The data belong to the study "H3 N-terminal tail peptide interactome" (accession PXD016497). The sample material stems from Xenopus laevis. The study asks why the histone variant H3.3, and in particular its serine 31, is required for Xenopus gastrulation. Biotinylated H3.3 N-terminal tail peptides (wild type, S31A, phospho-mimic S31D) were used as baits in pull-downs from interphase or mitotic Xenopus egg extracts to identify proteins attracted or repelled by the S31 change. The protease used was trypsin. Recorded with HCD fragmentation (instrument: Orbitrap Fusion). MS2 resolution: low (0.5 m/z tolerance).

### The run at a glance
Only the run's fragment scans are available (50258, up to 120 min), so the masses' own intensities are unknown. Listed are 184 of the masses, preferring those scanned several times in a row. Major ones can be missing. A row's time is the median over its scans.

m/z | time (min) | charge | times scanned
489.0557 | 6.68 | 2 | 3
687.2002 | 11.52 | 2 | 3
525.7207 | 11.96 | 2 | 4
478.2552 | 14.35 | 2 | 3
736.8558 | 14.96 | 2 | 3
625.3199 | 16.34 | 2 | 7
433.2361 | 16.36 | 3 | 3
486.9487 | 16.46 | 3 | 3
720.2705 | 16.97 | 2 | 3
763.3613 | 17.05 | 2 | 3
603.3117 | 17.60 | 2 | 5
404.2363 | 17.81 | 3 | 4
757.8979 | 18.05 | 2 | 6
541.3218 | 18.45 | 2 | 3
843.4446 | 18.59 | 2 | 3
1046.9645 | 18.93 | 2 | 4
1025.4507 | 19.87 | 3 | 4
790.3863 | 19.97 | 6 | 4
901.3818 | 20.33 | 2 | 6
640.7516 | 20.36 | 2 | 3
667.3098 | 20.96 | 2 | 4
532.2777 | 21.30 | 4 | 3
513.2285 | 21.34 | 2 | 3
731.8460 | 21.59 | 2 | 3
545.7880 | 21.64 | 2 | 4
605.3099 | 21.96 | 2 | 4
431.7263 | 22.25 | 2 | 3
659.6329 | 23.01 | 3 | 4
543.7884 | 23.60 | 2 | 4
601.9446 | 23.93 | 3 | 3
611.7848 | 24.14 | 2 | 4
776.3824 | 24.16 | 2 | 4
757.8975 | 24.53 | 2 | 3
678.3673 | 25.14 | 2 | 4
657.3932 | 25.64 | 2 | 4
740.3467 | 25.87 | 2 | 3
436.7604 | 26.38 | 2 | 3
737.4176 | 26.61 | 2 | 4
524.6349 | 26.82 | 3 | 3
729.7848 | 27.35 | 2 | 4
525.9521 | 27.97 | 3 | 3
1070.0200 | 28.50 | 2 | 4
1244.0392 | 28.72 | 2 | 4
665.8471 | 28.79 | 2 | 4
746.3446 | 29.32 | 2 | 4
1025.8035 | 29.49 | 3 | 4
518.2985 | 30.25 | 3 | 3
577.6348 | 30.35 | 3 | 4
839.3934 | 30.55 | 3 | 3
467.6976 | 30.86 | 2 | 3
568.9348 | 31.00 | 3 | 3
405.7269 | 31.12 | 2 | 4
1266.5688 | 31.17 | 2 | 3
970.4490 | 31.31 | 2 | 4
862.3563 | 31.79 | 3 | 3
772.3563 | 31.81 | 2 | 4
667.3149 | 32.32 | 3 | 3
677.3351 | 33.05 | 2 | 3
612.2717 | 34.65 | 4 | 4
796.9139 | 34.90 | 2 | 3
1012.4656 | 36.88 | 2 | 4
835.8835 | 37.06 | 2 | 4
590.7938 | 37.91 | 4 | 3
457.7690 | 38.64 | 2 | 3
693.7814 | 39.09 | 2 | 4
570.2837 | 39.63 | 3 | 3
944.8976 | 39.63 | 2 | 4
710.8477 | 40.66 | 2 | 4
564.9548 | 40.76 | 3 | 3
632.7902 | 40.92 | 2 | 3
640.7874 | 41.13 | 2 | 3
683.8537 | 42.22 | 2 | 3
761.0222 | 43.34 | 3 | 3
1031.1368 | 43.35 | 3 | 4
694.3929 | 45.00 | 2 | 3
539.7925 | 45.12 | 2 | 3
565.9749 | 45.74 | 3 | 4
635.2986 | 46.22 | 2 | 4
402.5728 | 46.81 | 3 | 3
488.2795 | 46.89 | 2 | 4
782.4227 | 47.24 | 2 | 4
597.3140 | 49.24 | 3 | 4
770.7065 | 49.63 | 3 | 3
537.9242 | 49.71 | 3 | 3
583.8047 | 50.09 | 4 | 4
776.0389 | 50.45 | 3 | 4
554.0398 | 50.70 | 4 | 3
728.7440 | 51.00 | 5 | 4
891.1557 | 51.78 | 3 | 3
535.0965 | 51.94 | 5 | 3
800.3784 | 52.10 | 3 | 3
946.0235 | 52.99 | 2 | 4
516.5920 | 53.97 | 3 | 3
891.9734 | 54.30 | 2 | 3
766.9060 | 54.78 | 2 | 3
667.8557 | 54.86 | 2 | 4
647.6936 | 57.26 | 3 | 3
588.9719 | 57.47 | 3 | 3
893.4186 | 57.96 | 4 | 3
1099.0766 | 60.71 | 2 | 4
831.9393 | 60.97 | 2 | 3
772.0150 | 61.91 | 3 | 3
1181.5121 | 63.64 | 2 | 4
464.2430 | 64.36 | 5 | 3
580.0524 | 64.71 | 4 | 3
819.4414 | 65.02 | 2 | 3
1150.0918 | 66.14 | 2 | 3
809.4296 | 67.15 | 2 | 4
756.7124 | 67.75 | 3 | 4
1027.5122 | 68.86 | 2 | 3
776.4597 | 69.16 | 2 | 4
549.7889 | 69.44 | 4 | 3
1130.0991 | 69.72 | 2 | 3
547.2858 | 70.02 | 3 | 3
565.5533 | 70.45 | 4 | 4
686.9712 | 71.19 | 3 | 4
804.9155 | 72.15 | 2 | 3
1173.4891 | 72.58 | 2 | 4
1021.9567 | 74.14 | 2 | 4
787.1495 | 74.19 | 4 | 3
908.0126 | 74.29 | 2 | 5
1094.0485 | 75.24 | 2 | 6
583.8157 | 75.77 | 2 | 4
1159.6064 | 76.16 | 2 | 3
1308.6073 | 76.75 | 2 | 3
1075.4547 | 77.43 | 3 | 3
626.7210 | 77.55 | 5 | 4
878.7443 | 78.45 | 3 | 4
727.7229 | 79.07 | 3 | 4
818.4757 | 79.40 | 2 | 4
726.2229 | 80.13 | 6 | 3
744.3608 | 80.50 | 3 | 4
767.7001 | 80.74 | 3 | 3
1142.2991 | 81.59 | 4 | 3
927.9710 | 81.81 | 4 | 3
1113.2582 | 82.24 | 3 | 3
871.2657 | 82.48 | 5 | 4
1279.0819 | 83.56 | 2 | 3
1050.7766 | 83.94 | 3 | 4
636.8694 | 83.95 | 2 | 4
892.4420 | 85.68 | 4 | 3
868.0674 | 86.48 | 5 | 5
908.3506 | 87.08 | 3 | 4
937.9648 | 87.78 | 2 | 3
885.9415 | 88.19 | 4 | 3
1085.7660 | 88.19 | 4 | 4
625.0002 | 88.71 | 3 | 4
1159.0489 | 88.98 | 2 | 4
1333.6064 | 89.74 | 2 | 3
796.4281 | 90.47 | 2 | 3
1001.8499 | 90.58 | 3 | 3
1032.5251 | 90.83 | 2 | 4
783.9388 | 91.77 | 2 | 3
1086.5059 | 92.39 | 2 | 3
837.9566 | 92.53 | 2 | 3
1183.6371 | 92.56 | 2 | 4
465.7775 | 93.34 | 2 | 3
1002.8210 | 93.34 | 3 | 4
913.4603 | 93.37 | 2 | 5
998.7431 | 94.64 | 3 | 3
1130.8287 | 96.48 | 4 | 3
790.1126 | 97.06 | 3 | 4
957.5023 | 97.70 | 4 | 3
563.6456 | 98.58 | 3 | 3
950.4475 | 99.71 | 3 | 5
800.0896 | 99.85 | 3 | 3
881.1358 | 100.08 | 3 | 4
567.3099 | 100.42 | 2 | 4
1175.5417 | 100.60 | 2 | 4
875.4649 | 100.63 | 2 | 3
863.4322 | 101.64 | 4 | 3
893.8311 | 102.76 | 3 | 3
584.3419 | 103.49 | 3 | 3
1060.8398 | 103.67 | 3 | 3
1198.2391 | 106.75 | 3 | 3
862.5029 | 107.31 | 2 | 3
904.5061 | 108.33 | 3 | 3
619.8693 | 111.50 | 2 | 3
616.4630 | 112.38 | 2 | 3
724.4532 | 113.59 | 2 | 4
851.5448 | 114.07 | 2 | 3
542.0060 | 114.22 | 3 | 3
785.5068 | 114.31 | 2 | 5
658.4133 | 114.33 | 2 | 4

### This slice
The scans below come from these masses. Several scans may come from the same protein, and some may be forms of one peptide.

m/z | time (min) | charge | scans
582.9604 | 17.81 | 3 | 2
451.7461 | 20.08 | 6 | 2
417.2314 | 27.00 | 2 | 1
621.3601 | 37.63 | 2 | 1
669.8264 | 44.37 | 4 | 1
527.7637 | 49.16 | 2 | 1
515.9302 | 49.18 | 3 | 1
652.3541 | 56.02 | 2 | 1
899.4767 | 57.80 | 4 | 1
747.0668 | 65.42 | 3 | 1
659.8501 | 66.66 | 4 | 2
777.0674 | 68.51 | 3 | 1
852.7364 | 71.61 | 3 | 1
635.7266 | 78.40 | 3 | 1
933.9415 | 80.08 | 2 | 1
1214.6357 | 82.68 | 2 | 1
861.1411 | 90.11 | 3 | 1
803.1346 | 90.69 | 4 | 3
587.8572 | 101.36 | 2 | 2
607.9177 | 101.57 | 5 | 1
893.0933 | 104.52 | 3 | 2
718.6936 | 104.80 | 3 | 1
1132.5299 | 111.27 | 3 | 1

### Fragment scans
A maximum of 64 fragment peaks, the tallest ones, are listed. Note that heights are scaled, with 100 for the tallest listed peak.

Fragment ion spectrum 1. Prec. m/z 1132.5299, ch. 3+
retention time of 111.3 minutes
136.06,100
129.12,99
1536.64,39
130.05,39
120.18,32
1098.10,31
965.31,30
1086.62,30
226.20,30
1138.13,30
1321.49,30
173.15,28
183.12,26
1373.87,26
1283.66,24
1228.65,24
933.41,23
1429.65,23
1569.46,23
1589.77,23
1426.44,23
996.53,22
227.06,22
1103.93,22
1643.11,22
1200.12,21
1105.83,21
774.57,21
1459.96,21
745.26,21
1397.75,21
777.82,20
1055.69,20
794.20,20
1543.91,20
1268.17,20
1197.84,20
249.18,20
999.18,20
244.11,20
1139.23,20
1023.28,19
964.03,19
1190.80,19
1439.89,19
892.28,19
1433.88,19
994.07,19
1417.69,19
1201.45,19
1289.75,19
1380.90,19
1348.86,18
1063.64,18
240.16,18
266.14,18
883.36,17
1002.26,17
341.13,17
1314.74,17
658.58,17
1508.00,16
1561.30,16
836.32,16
Leading candidate: unidentified

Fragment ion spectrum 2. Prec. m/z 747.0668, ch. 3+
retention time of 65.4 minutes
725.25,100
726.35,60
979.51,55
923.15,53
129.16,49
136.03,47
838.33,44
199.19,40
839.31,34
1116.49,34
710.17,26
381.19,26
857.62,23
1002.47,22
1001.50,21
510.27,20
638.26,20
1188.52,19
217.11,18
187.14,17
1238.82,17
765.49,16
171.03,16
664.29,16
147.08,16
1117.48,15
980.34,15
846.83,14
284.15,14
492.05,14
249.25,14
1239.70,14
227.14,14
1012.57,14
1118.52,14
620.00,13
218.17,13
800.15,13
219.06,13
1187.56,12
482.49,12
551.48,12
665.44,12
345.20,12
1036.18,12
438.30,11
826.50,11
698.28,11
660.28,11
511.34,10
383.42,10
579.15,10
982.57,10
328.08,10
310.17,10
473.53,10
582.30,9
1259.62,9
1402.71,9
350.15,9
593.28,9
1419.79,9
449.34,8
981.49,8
Leading candidate: LIKPVLTSEAADYISQEYAK (confidence 99%)
Fragment annotation: 725.25 [y6], 726.35 [y6 iso1], 129.16 [y1-H2O], 136.03 [Imm-Y], 838.33 [y7], 199.19 [a2], 1116.49 [y9], 381.19 [y3], 1002.47 [b18-H2O^2], 1001.50 [y8], 510.27 [y4], 638.26 [y5], 1238.82 [b12], 765.49 [b7], 147.08 [y1], 1117.48 [y9 iso1], 1239.70 [b12 iso1], 227.14 [b2], 620.00 [b12^2], 1187.56 [y10], 551.48 [b5], 383.42 [b7^2]

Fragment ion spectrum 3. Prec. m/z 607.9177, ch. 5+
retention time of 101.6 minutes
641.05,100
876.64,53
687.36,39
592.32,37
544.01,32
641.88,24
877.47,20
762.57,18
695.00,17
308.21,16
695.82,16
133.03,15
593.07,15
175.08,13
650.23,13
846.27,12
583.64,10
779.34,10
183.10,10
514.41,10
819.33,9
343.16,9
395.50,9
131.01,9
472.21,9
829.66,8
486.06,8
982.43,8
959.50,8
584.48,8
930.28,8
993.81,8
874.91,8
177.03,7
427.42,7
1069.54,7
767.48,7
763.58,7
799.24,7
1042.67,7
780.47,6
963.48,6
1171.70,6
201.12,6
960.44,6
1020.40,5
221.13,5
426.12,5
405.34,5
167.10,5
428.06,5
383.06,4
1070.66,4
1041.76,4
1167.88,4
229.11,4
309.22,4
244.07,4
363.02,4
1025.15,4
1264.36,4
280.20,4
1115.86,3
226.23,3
Leading candidate: TACM(ox)KFKGNLATVENELVQAFLTYSLK (confidence 90%)
Fragment annotation: 819.33 [y14-H2O^2 or y14-NH3^2], 131.01 [y2^2], 472.21 [y8^2], 963.48 [y17^2], 1020.40 [y18^2]

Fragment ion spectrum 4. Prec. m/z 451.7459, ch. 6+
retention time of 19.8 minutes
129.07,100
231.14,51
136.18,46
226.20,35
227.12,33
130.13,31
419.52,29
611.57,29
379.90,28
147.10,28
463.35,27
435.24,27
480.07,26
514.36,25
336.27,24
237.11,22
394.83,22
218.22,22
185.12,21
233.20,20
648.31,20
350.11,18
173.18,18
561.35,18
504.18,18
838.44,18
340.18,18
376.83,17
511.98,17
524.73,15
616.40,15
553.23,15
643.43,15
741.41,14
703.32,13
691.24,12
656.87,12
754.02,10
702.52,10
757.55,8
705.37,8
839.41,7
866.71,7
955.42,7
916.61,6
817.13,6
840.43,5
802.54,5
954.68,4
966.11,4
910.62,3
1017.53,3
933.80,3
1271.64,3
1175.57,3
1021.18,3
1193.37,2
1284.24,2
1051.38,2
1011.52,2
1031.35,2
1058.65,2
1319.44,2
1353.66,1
Leading candidate: unassigned

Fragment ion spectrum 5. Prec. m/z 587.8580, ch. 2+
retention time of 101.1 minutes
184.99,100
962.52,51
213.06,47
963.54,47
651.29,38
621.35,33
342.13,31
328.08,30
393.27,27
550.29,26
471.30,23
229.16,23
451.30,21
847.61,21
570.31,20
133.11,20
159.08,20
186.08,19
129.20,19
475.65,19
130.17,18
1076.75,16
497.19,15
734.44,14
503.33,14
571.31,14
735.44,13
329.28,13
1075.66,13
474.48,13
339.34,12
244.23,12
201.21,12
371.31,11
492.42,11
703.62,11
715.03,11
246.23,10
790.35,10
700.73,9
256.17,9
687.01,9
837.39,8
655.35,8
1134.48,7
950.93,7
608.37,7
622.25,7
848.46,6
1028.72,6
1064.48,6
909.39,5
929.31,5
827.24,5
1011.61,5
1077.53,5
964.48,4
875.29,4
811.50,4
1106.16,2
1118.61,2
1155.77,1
Leading candidate: VLDLIEVFVK (confidence 99%)
Fragment annotation: 184.99 [a2], 962.52 [y8], 213.06 [b2], 621.35 [y5], 328.08 [b3], 393.27 [y3], 229.16 [y2-NH3], 847.61 [y7], 734.44 [y6], 1075.66 [y9], 492.42 [y4], 246.23 [y2], 655.35 [a6], 622.25 [y5 iso1], 848.46 [y7 iso1], 1028.72 [b9], 1011.61 [b9-NH3]

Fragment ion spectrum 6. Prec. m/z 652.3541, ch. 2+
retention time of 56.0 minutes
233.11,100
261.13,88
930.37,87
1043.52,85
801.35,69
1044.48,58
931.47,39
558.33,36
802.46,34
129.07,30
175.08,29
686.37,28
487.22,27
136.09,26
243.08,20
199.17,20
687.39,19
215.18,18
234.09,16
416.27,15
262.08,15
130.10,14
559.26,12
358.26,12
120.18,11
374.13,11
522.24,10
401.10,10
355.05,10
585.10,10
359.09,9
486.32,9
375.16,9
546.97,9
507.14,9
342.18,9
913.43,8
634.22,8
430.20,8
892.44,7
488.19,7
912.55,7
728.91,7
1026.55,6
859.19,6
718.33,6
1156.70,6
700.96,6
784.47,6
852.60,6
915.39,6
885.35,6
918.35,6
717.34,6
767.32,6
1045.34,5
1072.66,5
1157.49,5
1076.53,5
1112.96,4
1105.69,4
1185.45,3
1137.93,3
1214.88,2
Leading candidate: FLLEDQAAQIR (confidence 99%)
Fragment annotation: 233.11 [a2], 261.13 [b2], 930.37 [y8], 1043.52 [y9], 801.35 [y7], 1044.48 [y9 iso1], 931.47 [y8 iso1], 558.33 [y5], 802.46 [y7 iso1], 175.08 [y1], 686.37 [y6], 487.22 [y4], 243.08 [b2-H2O], 416.27 [y3], 559.26 [y5 iso1], 374.13 [b3], 522.24 [y9^2], 401.10 [y7^2], 913.43 [y8-NH3], 488.19 [y4 iso1], 912.55 [y8-H2O], 1026.55 [y9-NH3], 718.33 [a6], 1156.70 [y10], 784.47 [y7-NH3]

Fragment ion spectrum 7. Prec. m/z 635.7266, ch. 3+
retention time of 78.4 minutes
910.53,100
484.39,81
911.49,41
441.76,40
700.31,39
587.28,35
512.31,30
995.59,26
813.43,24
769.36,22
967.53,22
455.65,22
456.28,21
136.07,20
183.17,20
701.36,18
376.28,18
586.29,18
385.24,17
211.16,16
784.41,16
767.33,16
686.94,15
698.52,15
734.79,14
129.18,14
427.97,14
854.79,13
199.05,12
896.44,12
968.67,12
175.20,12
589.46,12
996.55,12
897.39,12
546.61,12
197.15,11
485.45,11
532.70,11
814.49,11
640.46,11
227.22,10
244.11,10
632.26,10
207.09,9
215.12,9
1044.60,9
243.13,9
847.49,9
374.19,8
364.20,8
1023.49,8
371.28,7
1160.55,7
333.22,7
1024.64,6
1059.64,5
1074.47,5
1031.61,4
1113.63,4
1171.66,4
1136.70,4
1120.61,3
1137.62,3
Leading candidate: RELLKELLPLIGQNLR (confidence 99%)
Fragment annotation: 910.53 [y8], 911.49 [y8 iso1], 441.76 [b7^2], 700.31 [y6], 587.28 [y5], 512.31 [b4 or y9^2], 995.59 [b8], 813.43 [y7], 769.36 [b6], 455.65 [y8^2], 701.36 [y6 iso1], 385.24 [b6^2 or y3-NH3], 175.20 [y1], 996.55 [b8 iso1], 814.49 [y7 iso1], 640.46 [b5], 1023.49 [y9], 371.28 [a3], 1024.64 [y9 iso1], 1136.70 [y10], 1137.62 [y10 iso1]

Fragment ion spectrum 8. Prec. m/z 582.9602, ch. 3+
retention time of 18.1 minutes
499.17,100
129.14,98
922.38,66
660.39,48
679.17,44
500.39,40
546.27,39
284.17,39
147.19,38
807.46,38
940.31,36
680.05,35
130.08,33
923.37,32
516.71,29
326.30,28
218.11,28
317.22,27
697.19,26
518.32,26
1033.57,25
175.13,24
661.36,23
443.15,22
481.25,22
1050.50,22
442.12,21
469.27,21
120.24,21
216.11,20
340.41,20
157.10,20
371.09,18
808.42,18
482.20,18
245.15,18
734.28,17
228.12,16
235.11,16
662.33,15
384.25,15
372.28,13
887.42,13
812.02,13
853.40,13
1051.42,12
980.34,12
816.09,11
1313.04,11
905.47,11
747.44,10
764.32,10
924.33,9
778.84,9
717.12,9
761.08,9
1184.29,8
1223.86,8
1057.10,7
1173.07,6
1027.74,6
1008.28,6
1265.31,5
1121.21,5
Leading candidate: KSPADPTQDFNTQVAK (confidence 99%)
Fragment annotation: 499.17 [b5], 129.14 [y1-H2O], 922.38 [y8], 660.39 [y6], 546.27 [y5], 147.19 [y1], 807.46 [y7], 940.31 [b9], 923.37 [y8 iso1], 218.11 [y2], 317.22 [y3], 697.19 [b7], 661.36 [y6 iso1], 481.25 [b5-H2O], 1050.50 [y9], 120.24 [Imm-F], 216.11 [b2], 157.10 [b3^2], 808.42 [y7 iso1], 384.25 [b4], 1051.42 [y9 iso1]

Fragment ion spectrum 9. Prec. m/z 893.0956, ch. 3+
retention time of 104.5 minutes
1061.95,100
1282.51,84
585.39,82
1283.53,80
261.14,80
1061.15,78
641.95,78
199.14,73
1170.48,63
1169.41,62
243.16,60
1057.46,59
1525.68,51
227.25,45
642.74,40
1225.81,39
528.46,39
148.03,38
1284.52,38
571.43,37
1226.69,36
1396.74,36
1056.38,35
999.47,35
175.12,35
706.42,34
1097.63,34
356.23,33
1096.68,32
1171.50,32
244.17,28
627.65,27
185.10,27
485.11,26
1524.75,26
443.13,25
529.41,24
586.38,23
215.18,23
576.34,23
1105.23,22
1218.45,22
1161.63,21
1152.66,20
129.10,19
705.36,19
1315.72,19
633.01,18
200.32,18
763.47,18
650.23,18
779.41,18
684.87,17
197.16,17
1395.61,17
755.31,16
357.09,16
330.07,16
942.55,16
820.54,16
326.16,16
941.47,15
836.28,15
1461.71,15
Leading candidate: not identified

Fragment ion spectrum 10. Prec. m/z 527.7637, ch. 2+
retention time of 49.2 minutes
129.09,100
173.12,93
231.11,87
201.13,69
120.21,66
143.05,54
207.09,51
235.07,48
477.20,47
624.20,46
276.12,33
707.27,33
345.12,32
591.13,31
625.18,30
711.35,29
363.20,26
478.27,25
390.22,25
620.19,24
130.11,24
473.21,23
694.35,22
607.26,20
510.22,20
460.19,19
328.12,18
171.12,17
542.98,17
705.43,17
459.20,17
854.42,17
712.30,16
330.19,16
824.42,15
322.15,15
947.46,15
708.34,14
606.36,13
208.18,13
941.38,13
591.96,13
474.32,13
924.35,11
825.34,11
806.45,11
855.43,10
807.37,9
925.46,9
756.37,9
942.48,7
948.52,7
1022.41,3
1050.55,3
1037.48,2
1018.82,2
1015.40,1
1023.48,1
Leading candidate: LSFSFKNPD (confidence 99%)
Fragment annotation: 173.12 [a2], 231.11 [y2], 201.13 [b2], 120.21 [Imm-F], 707.27 [y6], 345.12 [y3], 620.19 [y5], 473.21 [y4], 328.12 [y3-NH3], 854.42 [y7], 330.19 [b3-H2O], 824.42 [b7], 708.34 [y6 iso1], 941.38 [y8], 924.35 [y8-NH3], 806.45 [b7-H2O], 855.43 [y7 iso1], 942.48 [y8 iso1]

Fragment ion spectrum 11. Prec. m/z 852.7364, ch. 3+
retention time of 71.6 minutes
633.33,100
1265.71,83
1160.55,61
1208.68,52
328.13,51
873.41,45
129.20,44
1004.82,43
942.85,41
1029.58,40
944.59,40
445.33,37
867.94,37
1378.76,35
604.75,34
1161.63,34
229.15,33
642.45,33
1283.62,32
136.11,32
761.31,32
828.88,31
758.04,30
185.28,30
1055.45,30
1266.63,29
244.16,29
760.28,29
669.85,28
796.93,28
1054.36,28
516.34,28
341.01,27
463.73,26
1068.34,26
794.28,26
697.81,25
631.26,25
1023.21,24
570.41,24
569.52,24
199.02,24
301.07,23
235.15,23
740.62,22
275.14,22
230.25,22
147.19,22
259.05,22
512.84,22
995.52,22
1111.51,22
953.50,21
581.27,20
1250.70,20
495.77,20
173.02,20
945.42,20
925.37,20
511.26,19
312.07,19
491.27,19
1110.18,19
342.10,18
Leading candidate: VQDHNAEMETQLSEALEDAGIQK (confidence 99%)
Fragment annotation: 633.33 [b11-H2O^2], 1160.55 [y11], 873.41 [y8], 129.20 [y1-H2O], 944.59 [y9], 445.33 [y4], 1161.63 [y11 iso1], 642.45 [b11^2], 1283.62 [b11], 760.28 [y7], 1054.36 [b9], 516.34 [y5], 794.28 [b7], 631.26 [y6], 275.14 [y2], 147.19 [y1], 581.27 [y11^2], 945.42 [y9 iso1], 925.37 [b8]

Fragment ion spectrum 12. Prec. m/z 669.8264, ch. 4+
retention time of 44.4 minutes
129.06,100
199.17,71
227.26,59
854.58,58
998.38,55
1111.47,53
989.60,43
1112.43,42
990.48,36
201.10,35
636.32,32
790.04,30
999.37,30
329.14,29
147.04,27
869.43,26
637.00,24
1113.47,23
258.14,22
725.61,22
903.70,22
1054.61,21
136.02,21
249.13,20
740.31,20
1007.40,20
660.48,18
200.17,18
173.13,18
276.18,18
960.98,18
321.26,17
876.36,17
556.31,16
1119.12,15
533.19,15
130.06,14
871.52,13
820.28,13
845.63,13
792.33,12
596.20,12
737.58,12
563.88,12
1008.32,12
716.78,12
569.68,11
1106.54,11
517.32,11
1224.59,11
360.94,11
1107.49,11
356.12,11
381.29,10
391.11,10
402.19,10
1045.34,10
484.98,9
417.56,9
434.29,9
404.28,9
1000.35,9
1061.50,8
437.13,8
Leading candidate: AEQLGAEGNVEESQKVMDEVEKTR (confidence 99%)
Fragment annotation: 854.58 [y14^2], 989.60 [y17^2], 201.10 [b2], 790.04 [y13^2], 329.14 [b3], 869.43 [y23^3], 258.14 [y2-H2O], 725.61 [y12^2], 1007.40 [y8], 173.13 [a2], 276.18 [y2], 960.98 [y16^2], 876.36 [y7], 533.19 [y4], 1008.32 [y8 iso1], 1106.54 [y9], 381.29 [y6^2], 404.28 [y3]

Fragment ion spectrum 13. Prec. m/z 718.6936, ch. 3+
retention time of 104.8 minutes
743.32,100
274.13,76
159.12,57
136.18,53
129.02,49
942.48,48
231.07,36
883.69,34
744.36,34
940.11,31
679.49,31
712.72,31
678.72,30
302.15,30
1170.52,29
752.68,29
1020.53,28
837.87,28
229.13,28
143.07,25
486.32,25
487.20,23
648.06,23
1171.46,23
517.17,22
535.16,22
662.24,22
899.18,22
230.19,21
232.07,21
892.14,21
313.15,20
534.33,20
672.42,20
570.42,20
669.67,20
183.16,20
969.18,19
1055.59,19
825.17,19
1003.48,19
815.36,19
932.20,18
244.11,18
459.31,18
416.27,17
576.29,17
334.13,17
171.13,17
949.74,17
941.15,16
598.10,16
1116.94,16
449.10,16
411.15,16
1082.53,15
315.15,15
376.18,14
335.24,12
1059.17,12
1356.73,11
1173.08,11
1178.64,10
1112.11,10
Leading candidate: QFLDFFWDIAKPEQDVR (confidence 99%)
Fragment annotation: 743.32 [y6], 274.13 [y2], 159.12 [Imm-W], 942.48 [y8], 883.69 [y14^2 or b14^2], 744.36 [y6 iso1], 940.11 [y15^2], 712.72 [precursor-H2O^3], 678.72 [y11^2], 1170.52 [y10], 752.68 [y12^2], 1171.46 [y10 iso1], 517.17 [y4], 1055.59 [y9], 1356.73 [y11]

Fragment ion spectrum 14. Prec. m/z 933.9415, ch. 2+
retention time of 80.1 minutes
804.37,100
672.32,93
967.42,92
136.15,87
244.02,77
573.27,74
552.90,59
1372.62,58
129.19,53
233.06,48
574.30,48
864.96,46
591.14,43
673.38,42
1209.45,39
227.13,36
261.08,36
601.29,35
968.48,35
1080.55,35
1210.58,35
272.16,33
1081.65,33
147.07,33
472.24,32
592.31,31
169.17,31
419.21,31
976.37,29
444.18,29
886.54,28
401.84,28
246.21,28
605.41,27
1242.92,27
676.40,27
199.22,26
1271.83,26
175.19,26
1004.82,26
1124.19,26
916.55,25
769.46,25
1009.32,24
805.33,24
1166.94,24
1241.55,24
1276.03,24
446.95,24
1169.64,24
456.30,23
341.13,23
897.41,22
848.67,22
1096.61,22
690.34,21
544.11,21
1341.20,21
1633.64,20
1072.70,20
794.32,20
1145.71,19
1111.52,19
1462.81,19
Leading candidate: YAPYYELYGAAVMEAR (confidence 99%)
Fragment annotation: 804.37 [y8], 967.42 [y9], 1372.62 [y12], 1209.45 [y11], 968.48 [y9 iso1], 1080.55 [y10], 1210.58 [y11 iso1], 246.21 [y2], 605.41 [y5 or y11^2], 676.40 [y6], 175.19 [y1], 805.33 [y8 iso1]

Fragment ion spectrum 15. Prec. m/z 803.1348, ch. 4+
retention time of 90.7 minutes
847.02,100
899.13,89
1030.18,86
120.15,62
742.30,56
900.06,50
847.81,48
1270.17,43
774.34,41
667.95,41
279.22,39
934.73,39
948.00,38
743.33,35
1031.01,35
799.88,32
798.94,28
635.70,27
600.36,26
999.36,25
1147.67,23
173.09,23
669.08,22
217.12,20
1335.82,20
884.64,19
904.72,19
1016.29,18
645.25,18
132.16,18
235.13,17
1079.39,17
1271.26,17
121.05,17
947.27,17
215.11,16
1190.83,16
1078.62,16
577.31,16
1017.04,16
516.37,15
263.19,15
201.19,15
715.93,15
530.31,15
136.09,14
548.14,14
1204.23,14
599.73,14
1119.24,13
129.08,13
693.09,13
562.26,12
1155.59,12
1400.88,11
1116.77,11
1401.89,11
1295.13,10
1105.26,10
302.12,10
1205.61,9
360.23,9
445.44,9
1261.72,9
Leading candidate: FDPFGPIGSGRPRPDPDHLPPPGYDDMFL (confidence 90%)
Fragment annotation: 1030.18 [b19^2], 120.15 [Imm-F], 774.34 [b7], 279.22 [y2], 132.16 [y1], 235.13 [a2], 1078.62 [b20^2], 263.19 [b2], 136.09 [Imm-Y], 1204.23 [b23^2], 693.09 [b13^2], 1400.88 [b26^2], 360.23 [b3]

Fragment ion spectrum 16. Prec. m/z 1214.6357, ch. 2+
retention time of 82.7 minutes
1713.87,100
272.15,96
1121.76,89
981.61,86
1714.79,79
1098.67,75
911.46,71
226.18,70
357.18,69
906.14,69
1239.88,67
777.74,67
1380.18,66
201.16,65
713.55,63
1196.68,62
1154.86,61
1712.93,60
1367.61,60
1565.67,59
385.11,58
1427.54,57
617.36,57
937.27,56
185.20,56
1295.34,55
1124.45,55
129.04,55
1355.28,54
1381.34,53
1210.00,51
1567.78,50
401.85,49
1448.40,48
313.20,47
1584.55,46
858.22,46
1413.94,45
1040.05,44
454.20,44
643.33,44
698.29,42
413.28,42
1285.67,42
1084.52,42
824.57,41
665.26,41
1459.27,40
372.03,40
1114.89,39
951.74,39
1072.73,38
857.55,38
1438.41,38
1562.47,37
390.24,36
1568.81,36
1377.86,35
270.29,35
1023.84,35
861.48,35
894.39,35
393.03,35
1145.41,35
Leading candidate: SLAITTEPQLSNTVIENPEMLK (confidence 90%)
Fragment annotation: 272.15 [b3], 201.16 [b2], 1712.93 [y15], 617.36 [y5], 1114.89 [y20^2], 1072.73 [y9]

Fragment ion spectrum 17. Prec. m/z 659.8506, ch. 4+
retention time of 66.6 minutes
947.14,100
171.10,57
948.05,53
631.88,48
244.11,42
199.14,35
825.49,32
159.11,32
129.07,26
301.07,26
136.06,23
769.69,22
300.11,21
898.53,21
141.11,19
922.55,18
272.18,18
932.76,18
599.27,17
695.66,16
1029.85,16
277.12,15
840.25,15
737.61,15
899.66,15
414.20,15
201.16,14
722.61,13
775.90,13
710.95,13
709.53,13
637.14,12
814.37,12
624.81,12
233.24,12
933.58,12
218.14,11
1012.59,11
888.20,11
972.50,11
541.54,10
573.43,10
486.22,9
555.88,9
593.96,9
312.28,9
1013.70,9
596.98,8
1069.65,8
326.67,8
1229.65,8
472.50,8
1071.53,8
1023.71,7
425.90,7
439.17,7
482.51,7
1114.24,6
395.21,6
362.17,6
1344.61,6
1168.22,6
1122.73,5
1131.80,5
Leading candidate: VVIWNMPPILKEEDEKNENIPK as its M+1 isotope (confidence 98%)
Fragment annotation: 947.14 [y16^2], 171.10 [a2], 631.88 [y16^3], 244.11 [y2], 199.14 [b2], 825.49 [y7-NH3], 159.11 [Imm-W], 129.07 [y1-H2O], 898.53 [y15^2], 840.25 [b7 or y21-H2O^3], 722.61 [b18^3], 710.95 [b12^2], 1012.59 [y17^2], 312.28 [b3], 1069.65 [y18^2], 1344.61 [y11]

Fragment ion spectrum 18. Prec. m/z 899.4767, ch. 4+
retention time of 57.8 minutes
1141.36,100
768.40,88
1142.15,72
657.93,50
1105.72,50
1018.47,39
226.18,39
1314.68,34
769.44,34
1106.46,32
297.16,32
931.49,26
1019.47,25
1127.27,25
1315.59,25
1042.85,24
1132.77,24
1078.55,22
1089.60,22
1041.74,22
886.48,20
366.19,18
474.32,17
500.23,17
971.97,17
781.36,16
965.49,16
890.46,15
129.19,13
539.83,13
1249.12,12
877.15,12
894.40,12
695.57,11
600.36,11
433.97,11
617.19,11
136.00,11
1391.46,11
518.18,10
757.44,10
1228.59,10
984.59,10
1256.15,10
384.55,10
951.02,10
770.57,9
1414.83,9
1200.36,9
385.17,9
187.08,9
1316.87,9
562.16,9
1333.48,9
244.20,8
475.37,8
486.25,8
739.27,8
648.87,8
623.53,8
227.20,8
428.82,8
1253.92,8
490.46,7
Leading candidate: GQRLPQVSVLPQTHPLESNQAPQASYPANITPR (confidence 90%)
Fragment annotation: 1141.36 [b21^2], 768.40 [y7], 657.93 [y12^2], 1105.72 [b20^2], 1018.47 [y9], 1314.68 [y12], 769.44 [y7 iso1], 931.49 [y8], 1019.47 [y9 iso1], 1078.55 [b10], 1089.60 [y10], 1041.74 [b19^2], 965.49 [b9], 539.83 [b10^2], 600.36 [y5], 433.97 [b8^2], 136.00 [Imm-Y], 757.44 [y14^2], 984.59 [b18^2], 187.08 [y3^2], 486.25 [y4], 648.87 [y12-H2O^2], 1253.92 [b23^2]

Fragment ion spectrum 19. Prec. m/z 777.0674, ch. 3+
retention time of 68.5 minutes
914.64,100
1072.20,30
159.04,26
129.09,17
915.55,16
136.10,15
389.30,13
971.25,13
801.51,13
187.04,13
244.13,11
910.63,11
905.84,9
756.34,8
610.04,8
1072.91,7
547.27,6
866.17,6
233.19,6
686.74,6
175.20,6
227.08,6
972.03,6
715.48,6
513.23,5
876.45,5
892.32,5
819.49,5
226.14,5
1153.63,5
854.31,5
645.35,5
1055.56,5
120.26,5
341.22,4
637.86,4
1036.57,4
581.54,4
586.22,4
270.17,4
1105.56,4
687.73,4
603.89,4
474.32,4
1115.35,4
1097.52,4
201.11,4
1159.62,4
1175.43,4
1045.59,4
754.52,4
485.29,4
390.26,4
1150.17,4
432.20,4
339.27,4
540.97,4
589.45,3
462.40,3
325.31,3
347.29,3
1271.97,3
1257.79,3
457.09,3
Leading candidate: SVSDIPETESLVTVPLDDRTR (confidence 99%)
Fragment annotation: 914.64 [y16^2], 1072.20 [y19^2], 159.04 [a2], 389.30 [b4], 971.25 [y17^2], 801.51 [y14^2], 187.04 [b2], 905.84 [y16-H2O^2 or y16-NH3^2], 610.04 [y16^3], 547.27 [y4], 866.17 [y15^2], 175.20 [y1], 645.35 [y5-NH3], 1055.56 [y9-NH3], 586.22 [y10^2], 1045.59 [b10], 390.26 [b4 iso1], 432.20 [y3], 1257.79 [b12]

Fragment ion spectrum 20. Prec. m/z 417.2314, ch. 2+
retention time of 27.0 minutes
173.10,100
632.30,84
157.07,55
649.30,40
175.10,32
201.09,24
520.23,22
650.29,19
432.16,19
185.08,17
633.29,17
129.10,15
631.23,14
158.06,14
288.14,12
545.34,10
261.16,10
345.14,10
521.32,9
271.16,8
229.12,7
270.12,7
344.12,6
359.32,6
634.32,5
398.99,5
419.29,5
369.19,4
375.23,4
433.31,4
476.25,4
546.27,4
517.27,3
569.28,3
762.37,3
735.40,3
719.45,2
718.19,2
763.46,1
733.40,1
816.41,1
Leading candidate: ALETMIR (confidence 99%)
Fragment annotation: 632.30 [y5-NH3], 157.07 [a2 or y1-H2O], 649.30 [y5], 175.10 [y1], 520.23 [y4], 650.29 [y5 iso1], 185.08 [b2], 633.29 [y5-NH3 iso1], 631.23 [y5-H2O], 288.14 [y2], 521.32 [y4 iso1], 271.16 [y2-NH3], 270.12 [y2-H2O], 419.29 [y3], 762.37 [y6], 763.46 [y6 iso1]

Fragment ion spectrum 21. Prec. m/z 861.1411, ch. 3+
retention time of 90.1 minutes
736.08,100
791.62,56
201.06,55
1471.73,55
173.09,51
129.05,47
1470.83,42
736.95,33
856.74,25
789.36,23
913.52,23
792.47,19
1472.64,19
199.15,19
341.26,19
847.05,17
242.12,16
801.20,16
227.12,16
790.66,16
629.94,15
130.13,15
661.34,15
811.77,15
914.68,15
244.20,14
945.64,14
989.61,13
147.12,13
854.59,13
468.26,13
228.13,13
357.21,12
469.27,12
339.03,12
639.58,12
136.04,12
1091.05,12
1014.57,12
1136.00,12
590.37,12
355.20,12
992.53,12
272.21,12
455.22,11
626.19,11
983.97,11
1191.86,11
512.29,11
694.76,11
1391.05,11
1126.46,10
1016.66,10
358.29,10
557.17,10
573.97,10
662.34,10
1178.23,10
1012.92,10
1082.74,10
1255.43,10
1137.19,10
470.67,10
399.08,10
Leading candidate: SLAEENLLLQPDLENLKATLTQK (confidence 99%)
Fragment annotation: 736.08 [y13^2], 201.06 [b2], 173.09 [a2], 129.05 [y1-H2O], 1470.83 [y13], 856.74 [y15^2], 789.36 [y7], 913.52 [y16^2], 629.94 [y11^2], 661.34 [y6], 244.20 [a3], 147.12 [y1], 1091.05 [y19^2], 590.37 [y5], 272.21 [b3], 626.19 [b6-H2O], 1016.66 [y9]

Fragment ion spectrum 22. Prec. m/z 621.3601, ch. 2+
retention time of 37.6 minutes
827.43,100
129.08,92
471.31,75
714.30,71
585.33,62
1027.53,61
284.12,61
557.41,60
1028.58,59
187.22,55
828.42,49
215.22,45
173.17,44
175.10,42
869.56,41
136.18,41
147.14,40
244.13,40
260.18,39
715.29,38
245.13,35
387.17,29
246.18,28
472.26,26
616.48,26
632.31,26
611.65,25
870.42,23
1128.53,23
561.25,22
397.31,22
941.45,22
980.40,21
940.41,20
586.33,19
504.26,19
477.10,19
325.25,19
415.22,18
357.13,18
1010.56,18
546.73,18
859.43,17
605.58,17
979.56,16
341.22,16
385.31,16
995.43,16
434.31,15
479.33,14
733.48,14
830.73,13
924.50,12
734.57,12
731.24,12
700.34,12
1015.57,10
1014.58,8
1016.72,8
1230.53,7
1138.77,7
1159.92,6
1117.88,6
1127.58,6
Leading candidate: LTSIIENPQVK (confidence 99%)
Fragment annotation: 827.43 [y7], 129.08 [y1-H2O], 471.31 [y4], 714.30 [y6], 585.33 [y5], 1027.53 [y9], 284.12 [b3-H2O], 187.22 [a2], 828.42 [y7 iso1], 215.22 [b2], 147.14 [y1], 715.29 [y6 iso1], 387.17 [a4], 246.18 [y2], 472.26 [y4 iso1], 1128.53 [y10], 397.31 [b4-H2O], 940.41 [y8], 586.33 [y5 iso1], 415.22 [b4], 1010.56 [y9-NH3], 979.56 [b9-NH3]

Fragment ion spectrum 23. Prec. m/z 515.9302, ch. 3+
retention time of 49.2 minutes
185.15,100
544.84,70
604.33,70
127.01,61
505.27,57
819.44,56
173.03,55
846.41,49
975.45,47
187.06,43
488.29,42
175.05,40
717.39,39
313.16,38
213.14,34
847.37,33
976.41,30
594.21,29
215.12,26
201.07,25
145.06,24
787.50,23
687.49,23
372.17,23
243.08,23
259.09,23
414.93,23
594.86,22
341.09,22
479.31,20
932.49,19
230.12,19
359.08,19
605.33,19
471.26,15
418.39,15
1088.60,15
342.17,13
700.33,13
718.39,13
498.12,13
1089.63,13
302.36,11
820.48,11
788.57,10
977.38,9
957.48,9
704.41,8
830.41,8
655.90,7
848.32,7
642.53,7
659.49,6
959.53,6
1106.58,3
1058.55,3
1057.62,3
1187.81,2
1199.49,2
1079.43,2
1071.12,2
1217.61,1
Leading candidate: GDGEVLEEIVSKDR (confidence 99%)
Fragment annotation: 544.84 [y9^2], 604.33 [y5], 505.27 [y4], 173.03 [b2], 846.41 [y7], 975.45 [y8], 488.29 [y8^2], 175.05 [y1], 717.39 [y6], 847.37 [y7 iso1], 976.41 [y8 iso1], 594.21 [y10^2], 145.06 [a2], 687.49 [y12^2], 414.93 [y7-H2O^2 or b8^2], 341.09 [b4-H2O], 479.31 [y8-H2O^2], 230.12 [b3], 359.08 [b4], 605.33 [y5 iso1], 1088.60 [y9], 700.33 [b7], 718.39 [y6 iso1], 1089.63 [y9 iso1], 957.48 [y8-H2O], 1187.81 [y10]

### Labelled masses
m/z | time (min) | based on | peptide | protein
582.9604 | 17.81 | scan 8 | KSPADPTQDFNTQVAK | usp5.S
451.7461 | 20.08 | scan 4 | unlabelled | -
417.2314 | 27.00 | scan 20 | ALETMIR | mmcm3
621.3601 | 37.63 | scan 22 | LTSIIENPQVK | mybbp1a.L
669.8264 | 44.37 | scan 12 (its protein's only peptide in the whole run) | AEQLGAEGNVEESQKVMDEVEKTR | luc7l2.S (rests on one peptide)
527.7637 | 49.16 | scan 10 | LSFSFKNPD | arglu1
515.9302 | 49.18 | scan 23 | GDGEVLEEIVSKDR | arl6ip4
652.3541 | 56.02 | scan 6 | FLLEDQAAQIR | mad1l1.L
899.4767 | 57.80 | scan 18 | GQRLPQVSVLPQTHPLESNQAPQASYPANITPR | vps37b.L
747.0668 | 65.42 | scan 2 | LIKPVLTSEAADYISQEYAK | mmcm3
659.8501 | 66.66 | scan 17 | VVIWNMPPILKEEDEKNENIPK as its M+1 isotope | a variant or close relative of hira
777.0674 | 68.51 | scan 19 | SVSDIPETESLVTVPLDDRTR | mybbp1a.L
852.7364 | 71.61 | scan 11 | VQDHNAEMETQLSEALEDAGIQK | mad1l1.L
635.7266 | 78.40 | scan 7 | RELLKELLPLIGQNLR | hira
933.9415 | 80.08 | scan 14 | YAPYYELYGAAVMEAR | vtg b1
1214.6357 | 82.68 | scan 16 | SLAITTEPQLSNTVIENPEMLK | a variant or close relative of hira
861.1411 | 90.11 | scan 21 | SLAEENLLLQPDLENLKATLTQK | vps37b.L
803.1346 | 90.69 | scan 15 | FDPFGPIGSGRPRPDPDHLPPPGYDDMFL | psmf1.L
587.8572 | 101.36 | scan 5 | VLDLIEVFVK | mybbp1a.L
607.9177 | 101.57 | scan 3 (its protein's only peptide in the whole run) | TACM(ox)KFKGNLATVENELVQAFLTYSLK | mrc1.S (rests on one peptide)
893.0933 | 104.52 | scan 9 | unlabelled | -
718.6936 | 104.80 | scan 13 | QFLDFFWDIAKPEQDVR | mybbp1a.L
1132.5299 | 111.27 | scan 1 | unlabelled | -

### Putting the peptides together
- Scans 2 and 20: 2 peptides of Maternal DNA replication licensing factor mcm3 (mmcm3, P49739). These scans cover residues 577-596 and 617-623 of its 807 residues.
- Scans 5, 13, 19 and 22: 4 peptides of Myb-binding protein 1A-like protein (mybbp1a.L, A0A1L8HGB4). These scans cover residues 39-55, 464-474, 498-518 and 853-862 of its 1290 residues.
- Scans 6 and 11: 2 peptides of Mitotic spindle assembly checkpoint protein MAD1 (mad1l1.L, A0A8J1LRU7). These scans cover residues 50-60 and 446-468 of its 730 residues.
- Scans 7, 16 and 17: 3 peptides of Protein HIRA (hira, Q8QFR2) or of its close relatives.
- Scans 18 and 21: 2 peptides of Flj12750-prov protein (vps37b.L, Q8AVK6). These scans cover residues 52-74 and 164-196 of its 281 residues.